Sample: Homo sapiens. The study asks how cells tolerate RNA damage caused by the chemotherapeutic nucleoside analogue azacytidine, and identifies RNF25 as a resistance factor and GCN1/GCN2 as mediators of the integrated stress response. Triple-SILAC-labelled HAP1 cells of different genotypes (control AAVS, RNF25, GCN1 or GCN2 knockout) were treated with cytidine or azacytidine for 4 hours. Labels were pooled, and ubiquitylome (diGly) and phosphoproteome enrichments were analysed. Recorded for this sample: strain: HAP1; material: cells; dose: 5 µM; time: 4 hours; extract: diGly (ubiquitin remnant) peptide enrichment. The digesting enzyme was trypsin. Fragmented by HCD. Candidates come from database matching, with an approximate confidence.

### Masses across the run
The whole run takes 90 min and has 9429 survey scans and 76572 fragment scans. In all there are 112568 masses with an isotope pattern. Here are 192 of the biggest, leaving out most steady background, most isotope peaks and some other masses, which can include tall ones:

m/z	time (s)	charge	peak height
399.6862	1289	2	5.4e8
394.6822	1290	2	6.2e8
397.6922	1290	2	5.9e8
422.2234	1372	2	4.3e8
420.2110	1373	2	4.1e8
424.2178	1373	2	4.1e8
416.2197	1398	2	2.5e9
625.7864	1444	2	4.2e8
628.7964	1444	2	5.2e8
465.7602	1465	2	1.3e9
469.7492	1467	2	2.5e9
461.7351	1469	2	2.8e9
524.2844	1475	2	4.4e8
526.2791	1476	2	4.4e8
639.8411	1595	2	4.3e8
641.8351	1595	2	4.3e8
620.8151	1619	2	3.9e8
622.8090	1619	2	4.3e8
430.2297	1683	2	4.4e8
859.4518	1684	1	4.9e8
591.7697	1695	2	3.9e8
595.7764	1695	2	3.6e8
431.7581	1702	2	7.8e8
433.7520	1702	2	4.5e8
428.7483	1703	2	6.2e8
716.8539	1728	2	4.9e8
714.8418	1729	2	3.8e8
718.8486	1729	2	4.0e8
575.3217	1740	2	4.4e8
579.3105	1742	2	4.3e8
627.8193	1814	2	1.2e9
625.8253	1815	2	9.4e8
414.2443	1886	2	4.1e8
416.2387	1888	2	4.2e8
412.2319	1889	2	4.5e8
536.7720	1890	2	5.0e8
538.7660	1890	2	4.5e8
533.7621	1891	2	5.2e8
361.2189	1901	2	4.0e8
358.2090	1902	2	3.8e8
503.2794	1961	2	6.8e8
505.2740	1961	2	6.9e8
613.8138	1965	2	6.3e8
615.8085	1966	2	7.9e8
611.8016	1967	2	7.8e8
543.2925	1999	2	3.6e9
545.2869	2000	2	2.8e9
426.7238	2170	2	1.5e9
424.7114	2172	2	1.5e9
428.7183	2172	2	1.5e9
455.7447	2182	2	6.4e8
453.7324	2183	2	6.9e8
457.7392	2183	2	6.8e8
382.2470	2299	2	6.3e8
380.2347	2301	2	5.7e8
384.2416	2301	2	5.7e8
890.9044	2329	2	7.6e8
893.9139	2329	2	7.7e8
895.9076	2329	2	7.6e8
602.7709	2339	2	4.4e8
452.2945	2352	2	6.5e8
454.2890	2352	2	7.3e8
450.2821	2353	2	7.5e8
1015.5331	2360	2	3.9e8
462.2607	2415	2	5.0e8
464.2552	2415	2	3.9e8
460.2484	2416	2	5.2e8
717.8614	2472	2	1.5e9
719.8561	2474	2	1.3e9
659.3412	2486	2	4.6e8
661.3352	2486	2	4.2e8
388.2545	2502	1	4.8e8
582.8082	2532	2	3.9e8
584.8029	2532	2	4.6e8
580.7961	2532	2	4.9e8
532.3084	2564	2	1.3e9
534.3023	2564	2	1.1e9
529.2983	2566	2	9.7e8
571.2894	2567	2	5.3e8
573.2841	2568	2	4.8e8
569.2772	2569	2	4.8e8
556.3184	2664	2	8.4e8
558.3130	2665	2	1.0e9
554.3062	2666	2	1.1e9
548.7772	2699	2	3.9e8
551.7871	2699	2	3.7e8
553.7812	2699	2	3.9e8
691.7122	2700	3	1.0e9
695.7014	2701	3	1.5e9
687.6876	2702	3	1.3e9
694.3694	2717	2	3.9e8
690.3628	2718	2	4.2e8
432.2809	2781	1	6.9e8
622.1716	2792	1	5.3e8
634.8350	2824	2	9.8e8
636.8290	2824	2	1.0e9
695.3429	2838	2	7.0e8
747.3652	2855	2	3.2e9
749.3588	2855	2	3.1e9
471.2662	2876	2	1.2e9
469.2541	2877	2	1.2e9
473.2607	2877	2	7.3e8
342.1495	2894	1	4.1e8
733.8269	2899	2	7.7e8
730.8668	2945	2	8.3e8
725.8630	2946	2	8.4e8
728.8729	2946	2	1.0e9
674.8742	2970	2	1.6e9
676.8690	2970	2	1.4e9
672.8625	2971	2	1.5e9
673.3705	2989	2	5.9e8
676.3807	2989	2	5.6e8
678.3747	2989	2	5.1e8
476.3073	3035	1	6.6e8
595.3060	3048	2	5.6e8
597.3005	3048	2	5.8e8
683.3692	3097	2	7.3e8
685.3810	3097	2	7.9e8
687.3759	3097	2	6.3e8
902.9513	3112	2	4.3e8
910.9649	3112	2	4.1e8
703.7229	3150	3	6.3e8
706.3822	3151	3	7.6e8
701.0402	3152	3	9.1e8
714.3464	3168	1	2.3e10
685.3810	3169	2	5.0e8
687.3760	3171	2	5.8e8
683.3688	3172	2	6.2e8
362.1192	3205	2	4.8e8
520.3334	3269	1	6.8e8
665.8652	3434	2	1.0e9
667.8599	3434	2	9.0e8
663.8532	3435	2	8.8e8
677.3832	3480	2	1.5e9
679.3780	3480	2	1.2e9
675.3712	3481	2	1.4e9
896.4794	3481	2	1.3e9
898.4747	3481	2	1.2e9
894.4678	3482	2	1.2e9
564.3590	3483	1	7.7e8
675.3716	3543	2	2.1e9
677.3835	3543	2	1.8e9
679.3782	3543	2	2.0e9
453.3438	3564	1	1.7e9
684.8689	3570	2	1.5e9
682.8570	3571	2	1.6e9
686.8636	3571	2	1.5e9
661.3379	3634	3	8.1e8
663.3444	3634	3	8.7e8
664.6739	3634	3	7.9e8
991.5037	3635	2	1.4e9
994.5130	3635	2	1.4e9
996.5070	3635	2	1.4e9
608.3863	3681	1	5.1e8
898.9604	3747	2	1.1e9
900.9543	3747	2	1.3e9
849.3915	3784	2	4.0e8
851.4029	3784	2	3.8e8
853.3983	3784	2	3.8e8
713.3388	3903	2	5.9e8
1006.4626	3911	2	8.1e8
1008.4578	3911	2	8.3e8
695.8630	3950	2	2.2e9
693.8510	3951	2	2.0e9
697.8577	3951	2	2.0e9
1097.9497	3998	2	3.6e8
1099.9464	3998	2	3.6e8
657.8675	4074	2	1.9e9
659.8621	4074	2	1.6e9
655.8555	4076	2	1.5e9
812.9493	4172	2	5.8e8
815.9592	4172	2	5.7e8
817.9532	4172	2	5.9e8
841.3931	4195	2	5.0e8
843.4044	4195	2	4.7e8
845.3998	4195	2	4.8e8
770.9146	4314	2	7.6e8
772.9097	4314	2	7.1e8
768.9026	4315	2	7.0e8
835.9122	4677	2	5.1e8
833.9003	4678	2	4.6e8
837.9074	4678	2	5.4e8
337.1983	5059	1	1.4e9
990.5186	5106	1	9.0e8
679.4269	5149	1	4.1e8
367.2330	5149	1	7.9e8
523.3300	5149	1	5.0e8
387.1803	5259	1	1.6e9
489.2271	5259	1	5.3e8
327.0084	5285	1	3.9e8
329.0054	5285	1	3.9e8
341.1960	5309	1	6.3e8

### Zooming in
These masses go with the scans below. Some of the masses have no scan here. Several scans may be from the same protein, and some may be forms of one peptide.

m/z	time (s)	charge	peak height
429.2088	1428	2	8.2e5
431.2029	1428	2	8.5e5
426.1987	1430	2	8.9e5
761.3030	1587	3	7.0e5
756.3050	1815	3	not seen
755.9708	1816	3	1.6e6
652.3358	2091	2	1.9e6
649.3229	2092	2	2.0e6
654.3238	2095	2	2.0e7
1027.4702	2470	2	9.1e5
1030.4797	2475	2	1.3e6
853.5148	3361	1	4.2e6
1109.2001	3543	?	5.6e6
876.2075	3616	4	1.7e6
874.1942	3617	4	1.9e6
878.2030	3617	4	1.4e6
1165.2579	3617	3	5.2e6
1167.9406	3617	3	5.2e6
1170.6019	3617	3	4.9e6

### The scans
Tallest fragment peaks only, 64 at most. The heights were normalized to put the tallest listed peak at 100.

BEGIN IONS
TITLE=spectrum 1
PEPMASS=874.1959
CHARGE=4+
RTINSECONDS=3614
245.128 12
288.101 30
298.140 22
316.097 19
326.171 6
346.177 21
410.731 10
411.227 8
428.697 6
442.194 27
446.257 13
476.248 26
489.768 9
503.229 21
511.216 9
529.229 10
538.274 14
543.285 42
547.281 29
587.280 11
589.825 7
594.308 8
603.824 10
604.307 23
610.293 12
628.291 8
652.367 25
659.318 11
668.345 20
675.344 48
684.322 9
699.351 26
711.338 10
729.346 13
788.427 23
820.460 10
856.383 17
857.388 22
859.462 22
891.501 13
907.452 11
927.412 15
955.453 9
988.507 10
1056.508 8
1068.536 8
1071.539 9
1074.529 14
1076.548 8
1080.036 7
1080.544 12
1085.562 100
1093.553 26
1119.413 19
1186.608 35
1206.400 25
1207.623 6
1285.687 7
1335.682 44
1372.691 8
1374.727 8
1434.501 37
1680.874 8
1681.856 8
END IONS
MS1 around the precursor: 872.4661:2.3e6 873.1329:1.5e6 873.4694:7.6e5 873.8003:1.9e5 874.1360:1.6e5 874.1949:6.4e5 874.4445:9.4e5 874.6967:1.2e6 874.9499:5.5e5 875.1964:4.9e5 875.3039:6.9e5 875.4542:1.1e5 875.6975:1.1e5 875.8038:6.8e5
ID: TPKPVEPAASDLEPFTPTDQSVTPEAIAQGGQSK
Conf.: fairly confident, 90%
Source protein: Mediator of DNA damage checkpoint protein 1 (MDC1, Q14676)
Fragment ions:
y5	476.25
y6	604.31
y7	675.34
y8	788.43
y9	859.46
y10	988.51
y11	1085.56
y11²⁺	543.29
y12	1186.61
y13	1285.69
y18²⁺	907.45
y21²⁺	1080.04
b6	652.37
b8	820.46
b8²⁺	410.73
b9	891.50
b10²⁺	489.77
b11	1093.55
b11²⁺	547.28
b12²⁺	603.82
b13	1335.68
b13²⁺	668.35
y6-NH3	587.28
y11-NH3	1068.54
b11-H2O²⁺	538.27
int. PF	245.13
int. EPA	298.14
int. PVE	326.17
int. PFT	346.18
int. PEAI	411.23
int. PTDQ	442.19
int. PTDQS	529.23
int. PTDQSV	628.29
y21²⁺ isotope	1080.54

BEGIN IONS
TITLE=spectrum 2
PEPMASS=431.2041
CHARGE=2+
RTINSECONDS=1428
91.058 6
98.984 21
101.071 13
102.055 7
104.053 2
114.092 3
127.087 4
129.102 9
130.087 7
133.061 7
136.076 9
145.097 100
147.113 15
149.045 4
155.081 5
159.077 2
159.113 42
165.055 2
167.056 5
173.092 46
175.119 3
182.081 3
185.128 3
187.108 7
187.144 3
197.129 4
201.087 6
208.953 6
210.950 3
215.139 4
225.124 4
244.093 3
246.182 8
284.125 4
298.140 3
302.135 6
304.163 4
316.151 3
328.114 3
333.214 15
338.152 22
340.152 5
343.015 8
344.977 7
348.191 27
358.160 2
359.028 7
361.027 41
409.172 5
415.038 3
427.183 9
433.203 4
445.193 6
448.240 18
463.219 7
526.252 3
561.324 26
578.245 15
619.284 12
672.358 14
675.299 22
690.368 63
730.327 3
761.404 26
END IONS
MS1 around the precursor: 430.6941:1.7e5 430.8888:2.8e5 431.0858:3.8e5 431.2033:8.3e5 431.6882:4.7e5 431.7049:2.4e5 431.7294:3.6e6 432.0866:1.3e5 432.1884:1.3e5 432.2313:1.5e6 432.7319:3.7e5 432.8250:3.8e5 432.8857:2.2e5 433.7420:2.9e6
ID: SVPDDYR[Label:13C(6)15N(4)]
Conf.: confident, 99%
Source protein: Lethal(2) giant larvae protein homolog 1 (LLGL1, Q15334)
Fragment ions:
y1	185.13
y2	348.19
y3	463.22
y4	578.25
y5	675.30
y5²⁺	338.15
b2	187.11
a2	159.11
int. PDD	328.11
int. VPDD	427.18
Y immonium	136.08

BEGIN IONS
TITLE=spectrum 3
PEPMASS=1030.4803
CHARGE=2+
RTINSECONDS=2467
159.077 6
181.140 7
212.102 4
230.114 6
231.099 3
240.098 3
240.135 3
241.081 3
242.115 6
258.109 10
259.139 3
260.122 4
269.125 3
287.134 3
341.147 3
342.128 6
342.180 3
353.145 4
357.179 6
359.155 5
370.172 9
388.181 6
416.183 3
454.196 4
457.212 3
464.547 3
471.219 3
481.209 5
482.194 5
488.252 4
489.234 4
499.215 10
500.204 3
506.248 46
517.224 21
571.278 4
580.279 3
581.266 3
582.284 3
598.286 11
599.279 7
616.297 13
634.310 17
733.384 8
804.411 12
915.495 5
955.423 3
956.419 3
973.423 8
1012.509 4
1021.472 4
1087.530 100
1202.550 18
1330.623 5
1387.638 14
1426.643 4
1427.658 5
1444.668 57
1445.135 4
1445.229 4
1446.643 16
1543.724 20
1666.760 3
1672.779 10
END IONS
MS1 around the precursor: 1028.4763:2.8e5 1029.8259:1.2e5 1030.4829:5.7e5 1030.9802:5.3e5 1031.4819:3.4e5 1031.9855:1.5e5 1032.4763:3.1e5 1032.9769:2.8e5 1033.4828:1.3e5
ID: TGTQEVGGQDPGEAVQPC[+125.0477]R[+6.0201]
Conf.: fairly confident, 90%
Source protein: Opioid growth factor receptor (OGFR, Q9NZT2)
Fragment ions:
y1	181.14
y3	506.25
y4	634.31
y5	733.38
y6	804.41
y9	1087.53
y10	1202.55
y11	1330.62
y12	1387.64
y13	1444.67
y14	1543.72
y15	1672.78
b2	159.08
b3	260.12
b4	388.18
b5	517.22
b6	616.30
b10	973.42
b15	1426.64
y13-NH3	1427.66
b3-H2O	242.12
b4-H2O	370.17
b5-H2O	499.22
b5-NH3	500.20
b6-H2O	598.29
b6-NH3	599.28
b10-H2O	955.42
a5	489.23
parent-H2O²⁺	1021.47
int. TQ-H2O	212.10
int. TQ	230.11
int. QE-H2O	240.10
int. QE	258.11
int. GTQ-H2O	269.13
int. GTQ	287.13
int. QDP	341.15
int. VGGQ	342.18
int. QEV	357.18
int. TQE	359.16
b10-H2O isotope	956.42

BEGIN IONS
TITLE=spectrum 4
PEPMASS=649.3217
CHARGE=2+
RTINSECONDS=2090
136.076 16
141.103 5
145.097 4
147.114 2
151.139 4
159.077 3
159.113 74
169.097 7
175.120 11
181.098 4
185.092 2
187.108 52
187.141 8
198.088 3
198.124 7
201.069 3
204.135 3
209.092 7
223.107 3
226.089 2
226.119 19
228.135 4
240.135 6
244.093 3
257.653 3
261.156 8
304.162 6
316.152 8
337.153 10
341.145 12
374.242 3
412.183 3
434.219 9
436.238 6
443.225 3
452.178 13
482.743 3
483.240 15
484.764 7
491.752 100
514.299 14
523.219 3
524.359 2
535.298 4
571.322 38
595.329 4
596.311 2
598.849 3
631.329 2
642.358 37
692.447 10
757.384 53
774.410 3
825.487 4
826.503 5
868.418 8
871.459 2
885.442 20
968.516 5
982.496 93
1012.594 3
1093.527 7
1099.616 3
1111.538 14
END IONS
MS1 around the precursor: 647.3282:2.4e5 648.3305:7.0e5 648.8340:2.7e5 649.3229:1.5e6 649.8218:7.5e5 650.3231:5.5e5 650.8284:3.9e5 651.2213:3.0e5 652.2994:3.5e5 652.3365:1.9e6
ID: SVEPQDAGPLER
Conf.: confident, 99%
Source protein: Opioid growth factor receptor (OGFR, Q9NZT2)
Fragment ions:
y1	175.12
y2	304.16
y4	514.30
y5	571.32
y6	642.36
y7	757.38
y8	885.44
y8²⁺	443.23
y9	982.50
y9²⁺	491.75
y10	1111.54
b2	187.11
b3	316.15
y8-NH3	868.42
y8-H2O²⁺	434.22
y9-H2O²⁺	482.74
y9-NH3²⁺	483.24
y10-H2O	1093.53
b2-H2O	169.10
a2	159.11
int. PQ-CO	198.12
int. PQ	226.12
int. QD	244.09
int. PQD	341.15
int. PQDA	412.18

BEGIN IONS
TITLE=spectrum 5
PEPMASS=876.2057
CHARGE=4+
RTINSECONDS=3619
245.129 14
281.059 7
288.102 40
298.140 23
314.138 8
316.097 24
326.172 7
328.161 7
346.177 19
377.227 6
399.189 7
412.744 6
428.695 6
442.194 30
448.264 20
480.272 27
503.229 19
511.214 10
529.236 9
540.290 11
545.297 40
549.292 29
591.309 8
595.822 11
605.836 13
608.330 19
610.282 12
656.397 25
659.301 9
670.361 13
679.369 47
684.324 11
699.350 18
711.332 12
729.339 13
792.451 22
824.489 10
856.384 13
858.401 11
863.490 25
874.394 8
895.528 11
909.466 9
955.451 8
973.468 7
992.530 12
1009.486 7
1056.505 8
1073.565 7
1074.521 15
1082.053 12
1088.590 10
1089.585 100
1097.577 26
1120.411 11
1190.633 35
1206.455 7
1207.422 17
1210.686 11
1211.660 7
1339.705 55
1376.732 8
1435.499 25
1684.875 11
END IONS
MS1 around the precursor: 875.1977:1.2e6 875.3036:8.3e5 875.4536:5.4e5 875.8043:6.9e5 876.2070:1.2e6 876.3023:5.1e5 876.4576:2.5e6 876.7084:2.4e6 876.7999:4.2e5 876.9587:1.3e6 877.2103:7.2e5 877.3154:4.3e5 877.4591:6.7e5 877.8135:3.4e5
ID: TPK[Label:2H(4)]PVEPAASDLEPFTPTDQSVTPEAIAQGGQSK[Label:2H(4)]
Conf.: confident, 99%
Source protein: Mediator of DNA damage checkpoint protein 1 (MDC1, Q14676)
Fragment ions:
y5	480.27
y6	608.33
y7	679.37
y8	792.45
y9	863.49
y10	992.53
y11	1089.59
y11²⁺	545.30
y12	1190.63
y12²⁺	595.82
y14	1376.73
y18²⁺	909.47
y21²⁺	1082.05
b6	656.40
b7²⁺	377.23
b8	824.49
b8²⁺	412.74
b9	895.53
b9²⁺	448.26
b11	1097.58
b11²⁺	549.29
b12²⁺	605.84
b13	1339.71
b13²⁺	670.36
b16	1684.88
y6-NH3	591.31
b11-H2O²⁺	540.29
int. PF	245.13
int. EPA	298.14
int. PVE	326.17
int. PFT	346.18
int. TPEA	399.19
int. PTDQ	442.19
int. PFTPTD	659.30

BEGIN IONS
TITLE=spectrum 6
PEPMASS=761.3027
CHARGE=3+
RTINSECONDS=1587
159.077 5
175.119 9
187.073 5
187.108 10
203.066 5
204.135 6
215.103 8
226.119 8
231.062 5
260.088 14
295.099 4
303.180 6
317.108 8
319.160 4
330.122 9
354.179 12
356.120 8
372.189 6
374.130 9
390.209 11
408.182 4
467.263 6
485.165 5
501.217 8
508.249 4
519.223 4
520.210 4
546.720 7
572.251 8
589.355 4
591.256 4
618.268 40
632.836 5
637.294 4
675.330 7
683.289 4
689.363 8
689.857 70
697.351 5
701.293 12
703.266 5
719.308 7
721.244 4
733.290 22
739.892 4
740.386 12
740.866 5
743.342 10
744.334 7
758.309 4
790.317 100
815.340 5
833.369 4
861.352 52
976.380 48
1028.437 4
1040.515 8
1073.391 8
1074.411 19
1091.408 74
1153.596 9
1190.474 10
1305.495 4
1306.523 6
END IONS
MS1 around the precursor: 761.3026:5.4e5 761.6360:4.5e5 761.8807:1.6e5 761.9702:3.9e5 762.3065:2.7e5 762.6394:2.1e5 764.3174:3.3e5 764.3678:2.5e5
ID: EK[+114.0429]M[+15.9949]AEGGSGDVDDAGDC[+125.0477]SGAR
Conf.: fairly confident, 90%
Source protein: Armadillo repeat-containing X-linked protein 3 (ARMCX3, Q9UH62)
Fragment ions:
y1	175.12
y3	303.18
y4	390.21
y5	618.27
y6	733.29
y7	790.32
y8	861.35
y9	976.38
y10	1091.41
y11	1190.47
y12	1305.50
b2	372.19
b3	519.22
b5	719.31
b10²⁺	546.72
b12	1306.52
y10-H2O	1073.39
b2-H2O	354.18
b3-H2O	501.22
b4-H2O	572.25
b5-H2O	701.29
b6-H2O	758.31
b7-H2O	815.34
b10-CH4SO	1028.44
b10-H2O	1074.41
int. EG-CO	159.08
int. EG	187.07
int. DV-CO	187.11
int. DD-CO	203.07
int. DV	215.10
int. DD	231.06
int. SGD	260.09
int. GSGD	317.11

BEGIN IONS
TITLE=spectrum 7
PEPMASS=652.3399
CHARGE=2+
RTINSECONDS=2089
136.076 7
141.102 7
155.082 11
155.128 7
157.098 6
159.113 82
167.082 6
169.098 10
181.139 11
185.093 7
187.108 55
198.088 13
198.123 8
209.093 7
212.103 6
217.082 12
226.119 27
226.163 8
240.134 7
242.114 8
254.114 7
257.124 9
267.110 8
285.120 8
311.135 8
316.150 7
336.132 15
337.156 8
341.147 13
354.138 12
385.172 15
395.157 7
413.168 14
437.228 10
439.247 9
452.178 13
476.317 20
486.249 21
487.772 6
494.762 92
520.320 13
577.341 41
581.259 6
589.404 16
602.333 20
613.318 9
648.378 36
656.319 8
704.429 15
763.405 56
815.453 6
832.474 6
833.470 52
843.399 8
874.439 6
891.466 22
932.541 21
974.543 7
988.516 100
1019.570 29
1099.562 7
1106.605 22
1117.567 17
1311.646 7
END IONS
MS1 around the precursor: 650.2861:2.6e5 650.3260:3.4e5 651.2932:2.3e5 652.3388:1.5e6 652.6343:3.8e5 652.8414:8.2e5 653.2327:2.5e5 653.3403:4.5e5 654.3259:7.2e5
Against scan 4, this peptide measures about 6.04 Da heavier. The peaks in common include scan 4's b2 and b3. Moved by the same mass, divided by the ion's charge: scan 4's y7 to 763.41, y8 to 891.47, y9 to 988.52, y9²⁺ to 494.76, y10 to 1117.57.
ID: SVEPQDAGPLER[Label:13C(6)]
Conf.: fairly confident, 90%
Source protein: Opioid growth factor receptor (OGFR, Q9NZT2)
Fragment ions:
y1	181.14
y4	520.32
y5	577.34
y6	648.38
y7	763.41
y8	891.47
y9	988.52
y9²⁺	494.76
y10	1117.57
b2	187.11
b3	316.15
y8-NH3	874.44
y8-H2O²⁺	437.23
y9-NH3²⁺	486.25
b2-H2O	169.10
a2	159.11
int. GP	155.08
int. PQ-CO	198.12
int. PQ	226.12
int. PQD	341.15

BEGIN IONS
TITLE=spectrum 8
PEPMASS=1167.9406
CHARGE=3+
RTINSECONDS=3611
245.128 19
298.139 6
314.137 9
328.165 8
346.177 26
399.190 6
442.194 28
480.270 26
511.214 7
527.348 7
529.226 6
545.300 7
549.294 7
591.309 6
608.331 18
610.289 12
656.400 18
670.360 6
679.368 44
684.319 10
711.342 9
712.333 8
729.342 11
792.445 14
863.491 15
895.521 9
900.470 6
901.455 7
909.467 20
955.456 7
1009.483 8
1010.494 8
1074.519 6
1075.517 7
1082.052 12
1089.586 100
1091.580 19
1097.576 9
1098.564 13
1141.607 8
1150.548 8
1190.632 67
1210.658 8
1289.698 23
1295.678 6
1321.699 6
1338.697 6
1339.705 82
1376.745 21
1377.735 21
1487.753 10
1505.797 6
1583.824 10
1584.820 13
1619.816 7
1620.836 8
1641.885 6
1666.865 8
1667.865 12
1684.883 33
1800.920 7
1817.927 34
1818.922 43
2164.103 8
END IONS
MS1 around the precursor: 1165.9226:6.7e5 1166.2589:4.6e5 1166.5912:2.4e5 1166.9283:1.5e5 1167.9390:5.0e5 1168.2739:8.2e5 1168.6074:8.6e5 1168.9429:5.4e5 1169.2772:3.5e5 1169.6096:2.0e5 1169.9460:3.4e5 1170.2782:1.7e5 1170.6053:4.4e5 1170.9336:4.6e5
The same neutral mass as scan 5, in a different charge state and at about the same time. Recurring here: that scan's y8, y9, y11, y11²⁺, y12, y14, y18²⁺ and y21²⁺.
ID: TPK[Label:2H(4)]PVEPAASDLEPFTPTDQSVTPEAIAQGGQSK[Label:2H(4)]
Conf.: confident, 99%
Source protein: Mediator of DNA damage checkpoint protein 1 (MDC1, Q14676)
Fragment ions:
y5	480.27
y6	608.33
y7	679.37
y8	792.45
y9	863.49
y11	1089.59
y11²⁺	545.30
y12	1190.63
y13	1289.70
y14	1376.75
y16	1619.82
y18	1817.93
y18²⁺	909.47
y21²⁺	1082.05
b5	527.35
b6	656.40
b9	895.52
b11	1097.58
b11²⁺	549.29
b12	1210.66
b13	1339.71
b13²⁺	670.36
b15	1583.82
b16	1684.88
y6-NH3	591.31
y15-NH3	1487.75
y18-NH3	1800.92
y18-H2O²⁺	900.47
b13-H2O	1321.70
b16-H2O	1666.87
b16-NH3	1667.87
int. PF	245.13
int. EPA	298.14
int. PTD	314.14
int. PFT-H2O	328.17
int. PFT	346.18
int. TPEA	399.19
int. PTDQ	442.19
int. PTDQS	529.23
b15 isotope	1584.82
y18 isotope	1818.92

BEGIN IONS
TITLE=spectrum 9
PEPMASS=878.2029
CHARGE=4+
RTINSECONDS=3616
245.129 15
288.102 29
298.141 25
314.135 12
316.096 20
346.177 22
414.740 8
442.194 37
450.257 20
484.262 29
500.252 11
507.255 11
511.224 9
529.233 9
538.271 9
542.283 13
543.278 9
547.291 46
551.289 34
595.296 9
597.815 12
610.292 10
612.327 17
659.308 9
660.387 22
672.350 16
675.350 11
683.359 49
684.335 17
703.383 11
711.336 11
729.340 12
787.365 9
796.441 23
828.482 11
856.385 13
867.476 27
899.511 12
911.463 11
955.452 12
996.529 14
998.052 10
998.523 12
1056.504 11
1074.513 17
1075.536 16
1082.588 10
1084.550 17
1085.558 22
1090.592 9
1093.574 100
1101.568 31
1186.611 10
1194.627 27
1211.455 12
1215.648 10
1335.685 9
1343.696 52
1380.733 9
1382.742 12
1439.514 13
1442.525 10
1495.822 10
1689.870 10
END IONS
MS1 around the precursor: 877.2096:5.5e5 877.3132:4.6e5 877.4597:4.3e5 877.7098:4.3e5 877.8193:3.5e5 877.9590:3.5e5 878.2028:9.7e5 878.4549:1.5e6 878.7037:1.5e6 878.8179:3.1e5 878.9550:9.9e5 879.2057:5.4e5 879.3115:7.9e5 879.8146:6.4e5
ID: TPK[Label:13C(6)15N(2)]PVEPAASDLEPFTPTDQSVTPEAIAQGGQSK[Label:13C(6)15N(2)]
Conf.: fairly confident, 90%
Source protein: Mediator of DNA damage checkpoint protein 1 (MDC1, Q14676)
Fragment ions:
y5	484.26
y6	612.33
y7	683.36
y8	796.44
y9	867.48
y10	996.53
y11	1093.57
y11²⁺	547.29
y12	1194.63
y12²⁺	597.82
y14	1380.73
y18²⁺	911.46
b6	660.39
b8	828.48
b8²⁺	414.74
b9	899.51
b9²⁺	450.26
b11	1101.57
b11²⁺	551.29
b13	1343.70
b13²⁺	672.35
y6-NH3	595.30
y21-NH3²⁺	1075.54
b11-NH3	1084.55
b11-H2O²⁺	542.28
int. PF	245.13
int. EPA	298.14
int. PTD	314.14
int. PFT	346.18
int. PTDQ	442.19
int. PFTPTD	659.31
b11-NH3 isotope	1085.56

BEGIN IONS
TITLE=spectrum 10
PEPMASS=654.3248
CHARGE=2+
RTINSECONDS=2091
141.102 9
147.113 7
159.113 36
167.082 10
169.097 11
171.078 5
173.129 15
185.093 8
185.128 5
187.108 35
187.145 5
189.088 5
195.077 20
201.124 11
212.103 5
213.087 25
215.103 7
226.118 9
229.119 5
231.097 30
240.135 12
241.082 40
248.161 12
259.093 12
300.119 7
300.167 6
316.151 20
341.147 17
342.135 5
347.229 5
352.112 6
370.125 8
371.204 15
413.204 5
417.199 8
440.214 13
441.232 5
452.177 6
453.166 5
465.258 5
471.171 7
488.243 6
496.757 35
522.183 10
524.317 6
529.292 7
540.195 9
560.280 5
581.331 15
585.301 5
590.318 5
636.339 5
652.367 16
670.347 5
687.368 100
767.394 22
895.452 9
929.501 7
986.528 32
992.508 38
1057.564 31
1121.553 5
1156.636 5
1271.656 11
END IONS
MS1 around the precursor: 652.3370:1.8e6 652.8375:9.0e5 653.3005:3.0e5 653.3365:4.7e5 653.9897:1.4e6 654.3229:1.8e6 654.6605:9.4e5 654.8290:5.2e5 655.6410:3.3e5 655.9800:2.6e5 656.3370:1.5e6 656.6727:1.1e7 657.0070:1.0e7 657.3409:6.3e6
Compared with scan 4, this peptide measures about 10.01 Da heavier. The peaks in common include scan 4's b2 and b3. Moved by the same mass: that scan's y1 to 185.13, y5 to 581.33, y6 to 652.37, y7 to 767.39, y8 to 895.45.
ID: SVEPQDAGPLER[Label:13C(6)15N(4)]
Conf.: confident, 99%
Source protein: Opioid growth factor receptor (OGFR, Q9NZT2)
Fragment ions:
y1	185.13
y5	581.33
y6	652.37
y7	767.39
y8	895.45
y9	992.51
y9²⁺	496.76
y10	1121.55
b2	187.11
b3	316.15
b4	413.20
y9-NH3²⁺	488.24
b2-H2O	169.10
a2	159.11
int. AGP	226.12
int. PQD	341.15

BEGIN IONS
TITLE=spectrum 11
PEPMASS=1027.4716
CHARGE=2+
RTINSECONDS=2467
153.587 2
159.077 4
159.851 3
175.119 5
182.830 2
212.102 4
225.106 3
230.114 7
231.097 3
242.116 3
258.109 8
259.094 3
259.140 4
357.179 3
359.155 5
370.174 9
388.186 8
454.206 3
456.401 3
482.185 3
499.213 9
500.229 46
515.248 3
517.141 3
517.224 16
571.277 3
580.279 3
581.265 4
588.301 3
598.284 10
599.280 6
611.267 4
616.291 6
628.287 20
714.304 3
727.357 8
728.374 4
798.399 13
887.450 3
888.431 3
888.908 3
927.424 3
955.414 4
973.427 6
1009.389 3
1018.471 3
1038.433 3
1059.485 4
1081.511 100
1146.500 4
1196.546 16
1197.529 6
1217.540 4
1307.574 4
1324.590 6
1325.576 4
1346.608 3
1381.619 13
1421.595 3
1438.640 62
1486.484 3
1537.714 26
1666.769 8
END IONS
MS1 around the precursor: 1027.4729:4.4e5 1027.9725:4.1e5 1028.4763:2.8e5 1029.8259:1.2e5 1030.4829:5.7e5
Compared with scan 3, the neutral mass is about 6.02 Da lighter. Shared peaks include that scan's b2, b4, b5, b6 and b10. Shifted by that mass: scan 3's y1 to 175.12, y3 to 500.23, y4 to 628.29, y5 to 727.36, y6 to 798.40.
ID: TGTQEVGGQDPGEAVQPC[+125.0477]R
Conf.: fairly confident, 90%
Source protein: Opioid growth factor receptor (OGFR, Q9NZT2)
Fragment ions:
y1	175.12
y3	500.23
y4	628.29
y5	727.36
y6	798.40
y7	927.42
y9	1081.51
y10	1196.55
y11	1324.59
y12	1381.62
y13	1438.64
y14	1537.71
y15	1666.77
b2	159.08
b4	388.19
b5	517.22
b6	616.29
b10	973.43
y4-NH3	611.27
y11-NH3	1307.57
y13-NH3	1421.60
y16-H2O²⁺	888.91
b3-H2O	242.12
b4-H2O	370.17
b5-H2O	499.21
b6-H2O	598.28
b10-H2O	955.41
a6	588.30
parent-H2O²⁺	1018.47
int. TQ-H2O	212.10
int. TQ	230.11
int. QE	258.11
int. QEV	357.18
int. TQE	359.16

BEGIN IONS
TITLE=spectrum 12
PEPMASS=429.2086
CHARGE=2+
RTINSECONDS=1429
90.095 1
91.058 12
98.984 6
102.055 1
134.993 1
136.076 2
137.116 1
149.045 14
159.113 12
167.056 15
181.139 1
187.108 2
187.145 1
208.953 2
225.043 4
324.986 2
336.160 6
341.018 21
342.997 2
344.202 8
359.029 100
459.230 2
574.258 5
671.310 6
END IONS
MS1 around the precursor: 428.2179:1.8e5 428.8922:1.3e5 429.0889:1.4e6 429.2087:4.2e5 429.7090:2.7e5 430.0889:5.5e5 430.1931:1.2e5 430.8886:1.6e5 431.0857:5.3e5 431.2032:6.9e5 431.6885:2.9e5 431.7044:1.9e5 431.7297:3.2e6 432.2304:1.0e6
Relative to scan 2, the neutral mass is about 3.99 Da lighter. The peaks in common include that scan's b2. Shifted by that mass: scan 2's y1 to 181.14, y2 to 344.20, y3 to 459.23, y4 to 574.26, y5 to 671.31.
ID: SVPDDYR[Label:13C(6)]
Conf.: confident, 99%
Source protein: Lethal(2) giant larvae protein homolog 1 (LLGL1, Q15334)
Fragment ions:
y1	181.14
y2	344.20
y3	459.23
y4	574.26
y5	671.31
y5²⁺	336.16
b2	187.11
a2	159.11
Y immonium	136.08

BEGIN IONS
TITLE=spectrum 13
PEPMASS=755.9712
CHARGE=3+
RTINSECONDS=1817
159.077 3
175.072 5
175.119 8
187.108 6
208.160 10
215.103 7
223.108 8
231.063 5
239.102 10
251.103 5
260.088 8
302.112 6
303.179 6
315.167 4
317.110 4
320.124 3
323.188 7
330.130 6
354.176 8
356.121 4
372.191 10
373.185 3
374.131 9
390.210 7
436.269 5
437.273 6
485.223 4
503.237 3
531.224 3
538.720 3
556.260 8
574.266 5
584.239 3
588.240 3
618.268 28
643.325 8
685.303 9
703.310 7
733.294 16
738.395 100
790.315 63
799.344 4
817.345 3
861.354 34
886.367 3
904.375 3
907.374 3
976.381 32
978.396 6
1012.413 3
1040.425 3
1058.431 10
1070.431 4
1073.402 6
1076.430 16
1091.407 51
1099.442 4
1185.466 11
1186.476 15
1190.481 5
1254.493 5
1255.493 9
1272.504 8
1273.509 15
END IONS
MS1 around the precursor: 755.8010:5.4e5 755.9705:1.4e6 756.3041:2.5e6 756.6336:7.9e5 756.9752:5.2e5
Compared with scan 6, this peptide measures about 15.99 Da lighter. The peaks in common include that scan's y4, y5, y6, y7, y8, y9, y10 and y11. Moved by the same mass, divided by the ion's charge: that scan's b5 to 703.31, b10²⁺ to 538.72.
ID: EK[+114.0429]MAEGGSGDVDDAGDC[+125.0477]SGAR
Conf.: fairly confident, 90%
Source protein: Armadillo repeat-containing X-linked protein 3 (ARMCX3, Q9UH62)
Fragment ions:
y1	175.12
y3	303.18
y4	390.21
y5	618.27
y6	733.29
y7	790.32
y8	861.35
y9	976.38
y10	1091.41
y11	1190.48
b2	372.19
b4	574.27
b5	703.31
b7	817.35
b10	1076.43
b10²⁺	538.72
y4-NH3	373.19
y10-H2O	1073.40
b2-H2O	354.18
b3-H2O	485.22
b4-H2O	556.26
b5-H2O	685.30
b7-H2O	799.34
b8-H2O	886.37
b10-H2O	1058.43
b12-NH3	1273.51
int. DV-CO	187.11
int. DV	215.10
int. DD	231.06
int. SGD	260.09
int. GSGD	317.11
int. DVD	330.13

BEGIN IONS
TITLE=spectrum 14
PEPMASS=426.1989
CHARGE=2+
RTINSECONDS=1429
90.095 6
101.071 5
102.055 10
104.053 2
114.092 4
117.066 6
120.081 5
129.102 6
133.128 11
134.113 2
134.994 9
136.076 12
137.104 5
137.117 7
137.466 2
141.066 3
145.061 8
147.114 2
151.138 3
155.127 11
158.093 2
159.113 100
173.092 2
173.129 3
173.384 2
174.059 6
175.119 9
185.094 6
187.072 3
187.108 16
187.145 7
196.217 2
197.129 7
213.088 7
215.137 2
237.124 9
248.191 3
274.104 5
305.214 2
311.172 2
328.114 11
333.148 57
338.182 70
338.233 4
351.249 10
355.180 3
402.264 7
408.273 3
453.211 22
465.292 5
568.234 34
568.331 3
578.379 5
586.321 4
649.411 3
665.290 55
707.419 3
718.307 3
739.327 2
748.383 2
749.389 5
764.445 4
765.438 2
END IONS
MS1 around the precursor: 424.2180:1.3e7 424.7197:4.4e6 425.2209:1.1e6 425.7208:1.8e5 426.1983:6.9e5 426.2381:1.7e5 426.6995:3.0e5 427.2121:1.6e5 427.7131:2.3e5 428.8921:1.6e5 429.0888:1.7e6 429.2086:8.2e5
Relative to scan 12, this peptide measures about 6.02 Da lighter. Recurring here: scan 12's b2. Moved by the same mass: that scan's y1 to 175.12, y2 to 338.18, y3 to 453.21, y4 to 568.23, y5 to 665.29.
ID: SVPDDYR
Conf.: leaning, 80%
Could also be: something unlisted (doubtful, 20%)
Source protein: Lethal(2) giant larvae protein homolog 1 (LLGL1, Q15334), if the peptide is right
Fragment ions:
y1	175.12
y2	338.18
y3	453.21
y4	568.23
y5	665.29
y5²⁺	333.15
b2	187.11
y1-NH3	158.09
a2	159.11
int. PD-CO	185.09
int. VP	197.13
int. PD	213.09
int. PDD	328.11
Y immonium	136.08

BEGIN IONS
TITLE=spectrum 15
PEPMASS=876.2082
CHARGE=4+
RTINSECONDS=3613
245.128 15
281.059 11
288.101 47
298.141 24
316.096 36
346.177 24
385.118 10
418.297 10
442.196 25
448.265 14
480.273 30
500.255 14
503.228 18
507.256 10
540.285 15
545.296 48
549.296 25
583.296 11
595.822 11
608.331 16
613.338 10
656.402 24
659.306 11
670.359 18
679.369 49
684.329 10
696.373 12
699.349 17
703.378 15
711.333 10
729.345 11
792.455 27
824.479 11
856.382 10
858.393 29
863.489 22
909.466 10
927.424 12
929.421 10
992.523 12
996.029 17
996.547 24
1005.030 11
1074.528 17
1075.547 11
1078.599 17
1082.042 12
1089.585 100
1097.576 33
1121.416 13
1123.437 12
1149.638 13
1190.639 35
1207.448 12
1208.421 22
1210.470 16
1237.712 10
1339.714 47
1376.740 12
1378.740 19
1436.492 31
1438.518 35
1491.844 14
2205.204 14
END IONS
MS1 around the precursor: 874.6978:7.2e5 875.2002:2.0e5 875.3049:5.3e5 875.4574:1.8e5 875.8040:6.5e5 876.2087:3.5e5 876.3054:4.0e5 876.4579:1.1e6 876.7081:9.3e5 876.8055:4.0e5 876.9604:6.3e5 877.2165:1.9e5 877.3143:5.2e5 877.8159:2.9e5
The same neutral mass as scan 8, in a different charge state and at about the same time. The peaks in common include scan 8's y8, y9, y11, y11²⁺, y12, y14, y18²⁺ and y21²⁺.
ID: TPK[Label:2H(4)]PVEPAASDLEPFTPTDQSVTPEAIAQGGQSK[Label:2H(4)]
Conf.: fairly confident, 90%
Source protein: Mediator of DNA damage checkpoint protein 1 (MDC1, Q14676)
Fragment ions:
y5	480.27
y6	608.33
y7	679.37
y8	792.46
y9	863.49
y10	992.52
y11	1089.59
y11²⁺	545.30
y12	1190.64
y12²⁺	595.82
y14	1376.74
y18²⁺	909.47
y21²⁺	1082.04
b6	656.40
b8	824.48
b9²⁺	448.27
b11	1097.58
b11²⁺	549.30
b13	1339.71
b13²⁺	670.36
b11-H2O²⁺	540.29
int. PF	245.13
int. EPA	298.14
int. PFT	346.18
int. PTDQ	442.20
int. PFTPTD	659.31

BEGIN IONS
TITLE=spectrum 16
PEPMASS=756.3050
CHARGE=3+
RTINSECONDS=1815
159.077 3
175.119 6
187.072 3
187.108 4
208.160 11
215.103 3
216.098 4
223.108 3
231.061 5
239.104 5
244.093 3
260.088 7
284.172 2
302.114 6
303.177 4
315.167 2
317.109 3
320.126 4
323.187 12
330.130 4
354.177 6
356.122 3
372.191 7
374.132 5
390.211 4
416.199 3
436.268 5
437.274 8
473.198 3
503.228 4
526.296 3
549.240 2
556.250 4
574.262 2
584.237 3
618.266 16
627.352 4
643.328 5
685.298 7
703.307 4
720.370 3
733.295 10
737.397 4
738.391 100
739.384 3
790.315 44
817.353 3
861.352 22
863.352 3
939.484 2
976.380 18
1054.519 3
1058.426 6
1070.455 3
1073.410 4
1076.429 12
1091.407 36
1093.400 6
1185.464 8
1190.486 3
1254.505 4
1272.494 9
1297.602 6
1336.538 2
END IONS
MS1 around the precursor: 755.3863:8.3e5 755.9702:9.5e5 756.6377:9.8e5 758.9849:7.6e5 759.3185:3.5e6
ID: EK[+114.0429]MAEGGSGDVDDAGDC[+125.0477]SGAR picked at isotope +1
Conf.: fairly confident, 90%
Source protein: Armadillo repeat-containing X-linked protein 3 (ARMCX3, Q9UH62)
Fragment ions:
y1	175.12
y3	303.18
y4	390.21
y5	618.27
y6	733.30
y7	790.32
y8	861.35
y9	976.38
y10	1091.41
y11	1190.49
b2	372.19
b3	503.23
b4	574.26
b5	703.31
b7	817.35
b10	1076.43
b2-H2O	354.18
b4-H2O	556.25
b5-H2O	685.30
b10-H2O	1058.43
int. EG-CO	159.08
int. EG	187.07
int. DV-CO	187.11
int. DV	215.10
int. SGA	216.10
int. DD	231.06
int. EGG	244.09
int. SGD	260.09
int. GSGD	317.11
int. DVD	330.13

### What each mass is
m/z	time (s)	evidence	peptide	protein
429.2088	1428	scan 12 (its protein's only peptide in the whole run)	SVPDDYR[Label:13C(6)]	LLGL1 (rests on one peptide)
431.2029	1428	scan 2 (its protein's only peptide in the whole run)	SVPDDYR[Label:13C(6)15N(4)]	LLGL1 (rests on one peptide)
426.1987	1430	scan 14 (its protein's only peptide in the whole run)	SVPDDYR (uncertain)	LLGL1, if the peptide is right (rests on one peptide)
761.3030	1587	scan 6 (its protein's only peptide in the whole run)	EK[+114.0429]M[+15.9949]AEGGSGDVDDAGDC[+125.0477]SGAR	ARMCX3 (rests on one peptide)
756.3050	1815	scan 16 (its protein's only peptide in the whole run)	EK[+114.0429]MAEGGSGDVDDAGDC[+125.0477]SGAR picked at isotope +1	ARMCX3 (rests on one peptide)
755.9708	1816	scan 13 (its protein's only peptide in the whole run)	EK[+114.0429]MAEGGSGDVDDAGDC[+125.0477]SGAR	ARMCX3 (rests on one peptide)
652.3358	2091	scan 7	SVEPQDAGPLER[Label:13C(6)]	OGFR
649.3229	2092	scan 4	SVEPQDAGPLER	OGFR
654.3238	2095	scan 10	SVEPQDAGPLER[Label:13C(6)15N(4)]	OGFR
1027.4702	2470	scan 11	TGTQEVGGQDPGEAVQPC[+125.0477]R	OGFR
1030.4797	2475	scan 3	TGTQEVGGQDPGEAVQPC[+125.0477]R[+6.0201]	OGFR
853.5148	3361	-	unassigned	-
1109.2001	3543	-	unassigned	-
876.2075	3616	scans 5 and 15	TPK[Label:2H(4)]PVEPAASDLEPFTPTDQSVTPEAIAQGGQSK[Label:2H(4)]	MDC1
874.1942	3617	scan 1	TPKPVEPAASDLEPFTPTDQSVTPEAIAQGGQSK	MDC1
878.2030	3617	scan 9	TPK[Label:13C(6)15N(2)]PVEPAASDLEPFTPTDQSVTPEAIAQGGQSK[Label:13C(6)15N(2)]	MDC1
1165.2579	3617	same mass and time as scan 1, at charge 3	TPKPVEPAASDLEPFTPTDQSVTPEAIAQGGQSK	MDC1
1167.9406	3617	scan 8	TPK[Label:2H(4)]PVEPAASDLEPFTPTDQSVTPEAIAQGGQSK[Label:2H(4)]	MDC1
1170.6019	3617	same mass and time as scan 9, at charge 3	TPK[Label:13C(6)15N(2)]PVEPAASDLEPFTPTDQSVTPEAIAQGGQSK[Label:13C(6)15N(2)]	MDC1

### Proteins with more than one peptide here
- Scans 3, 4, 7, 10 and 11: 2 peptides of Opioid growth factor receptor (OGFR, Q9NZT2). These scans cover residues 349-360 and 426-444 of its 677 residues.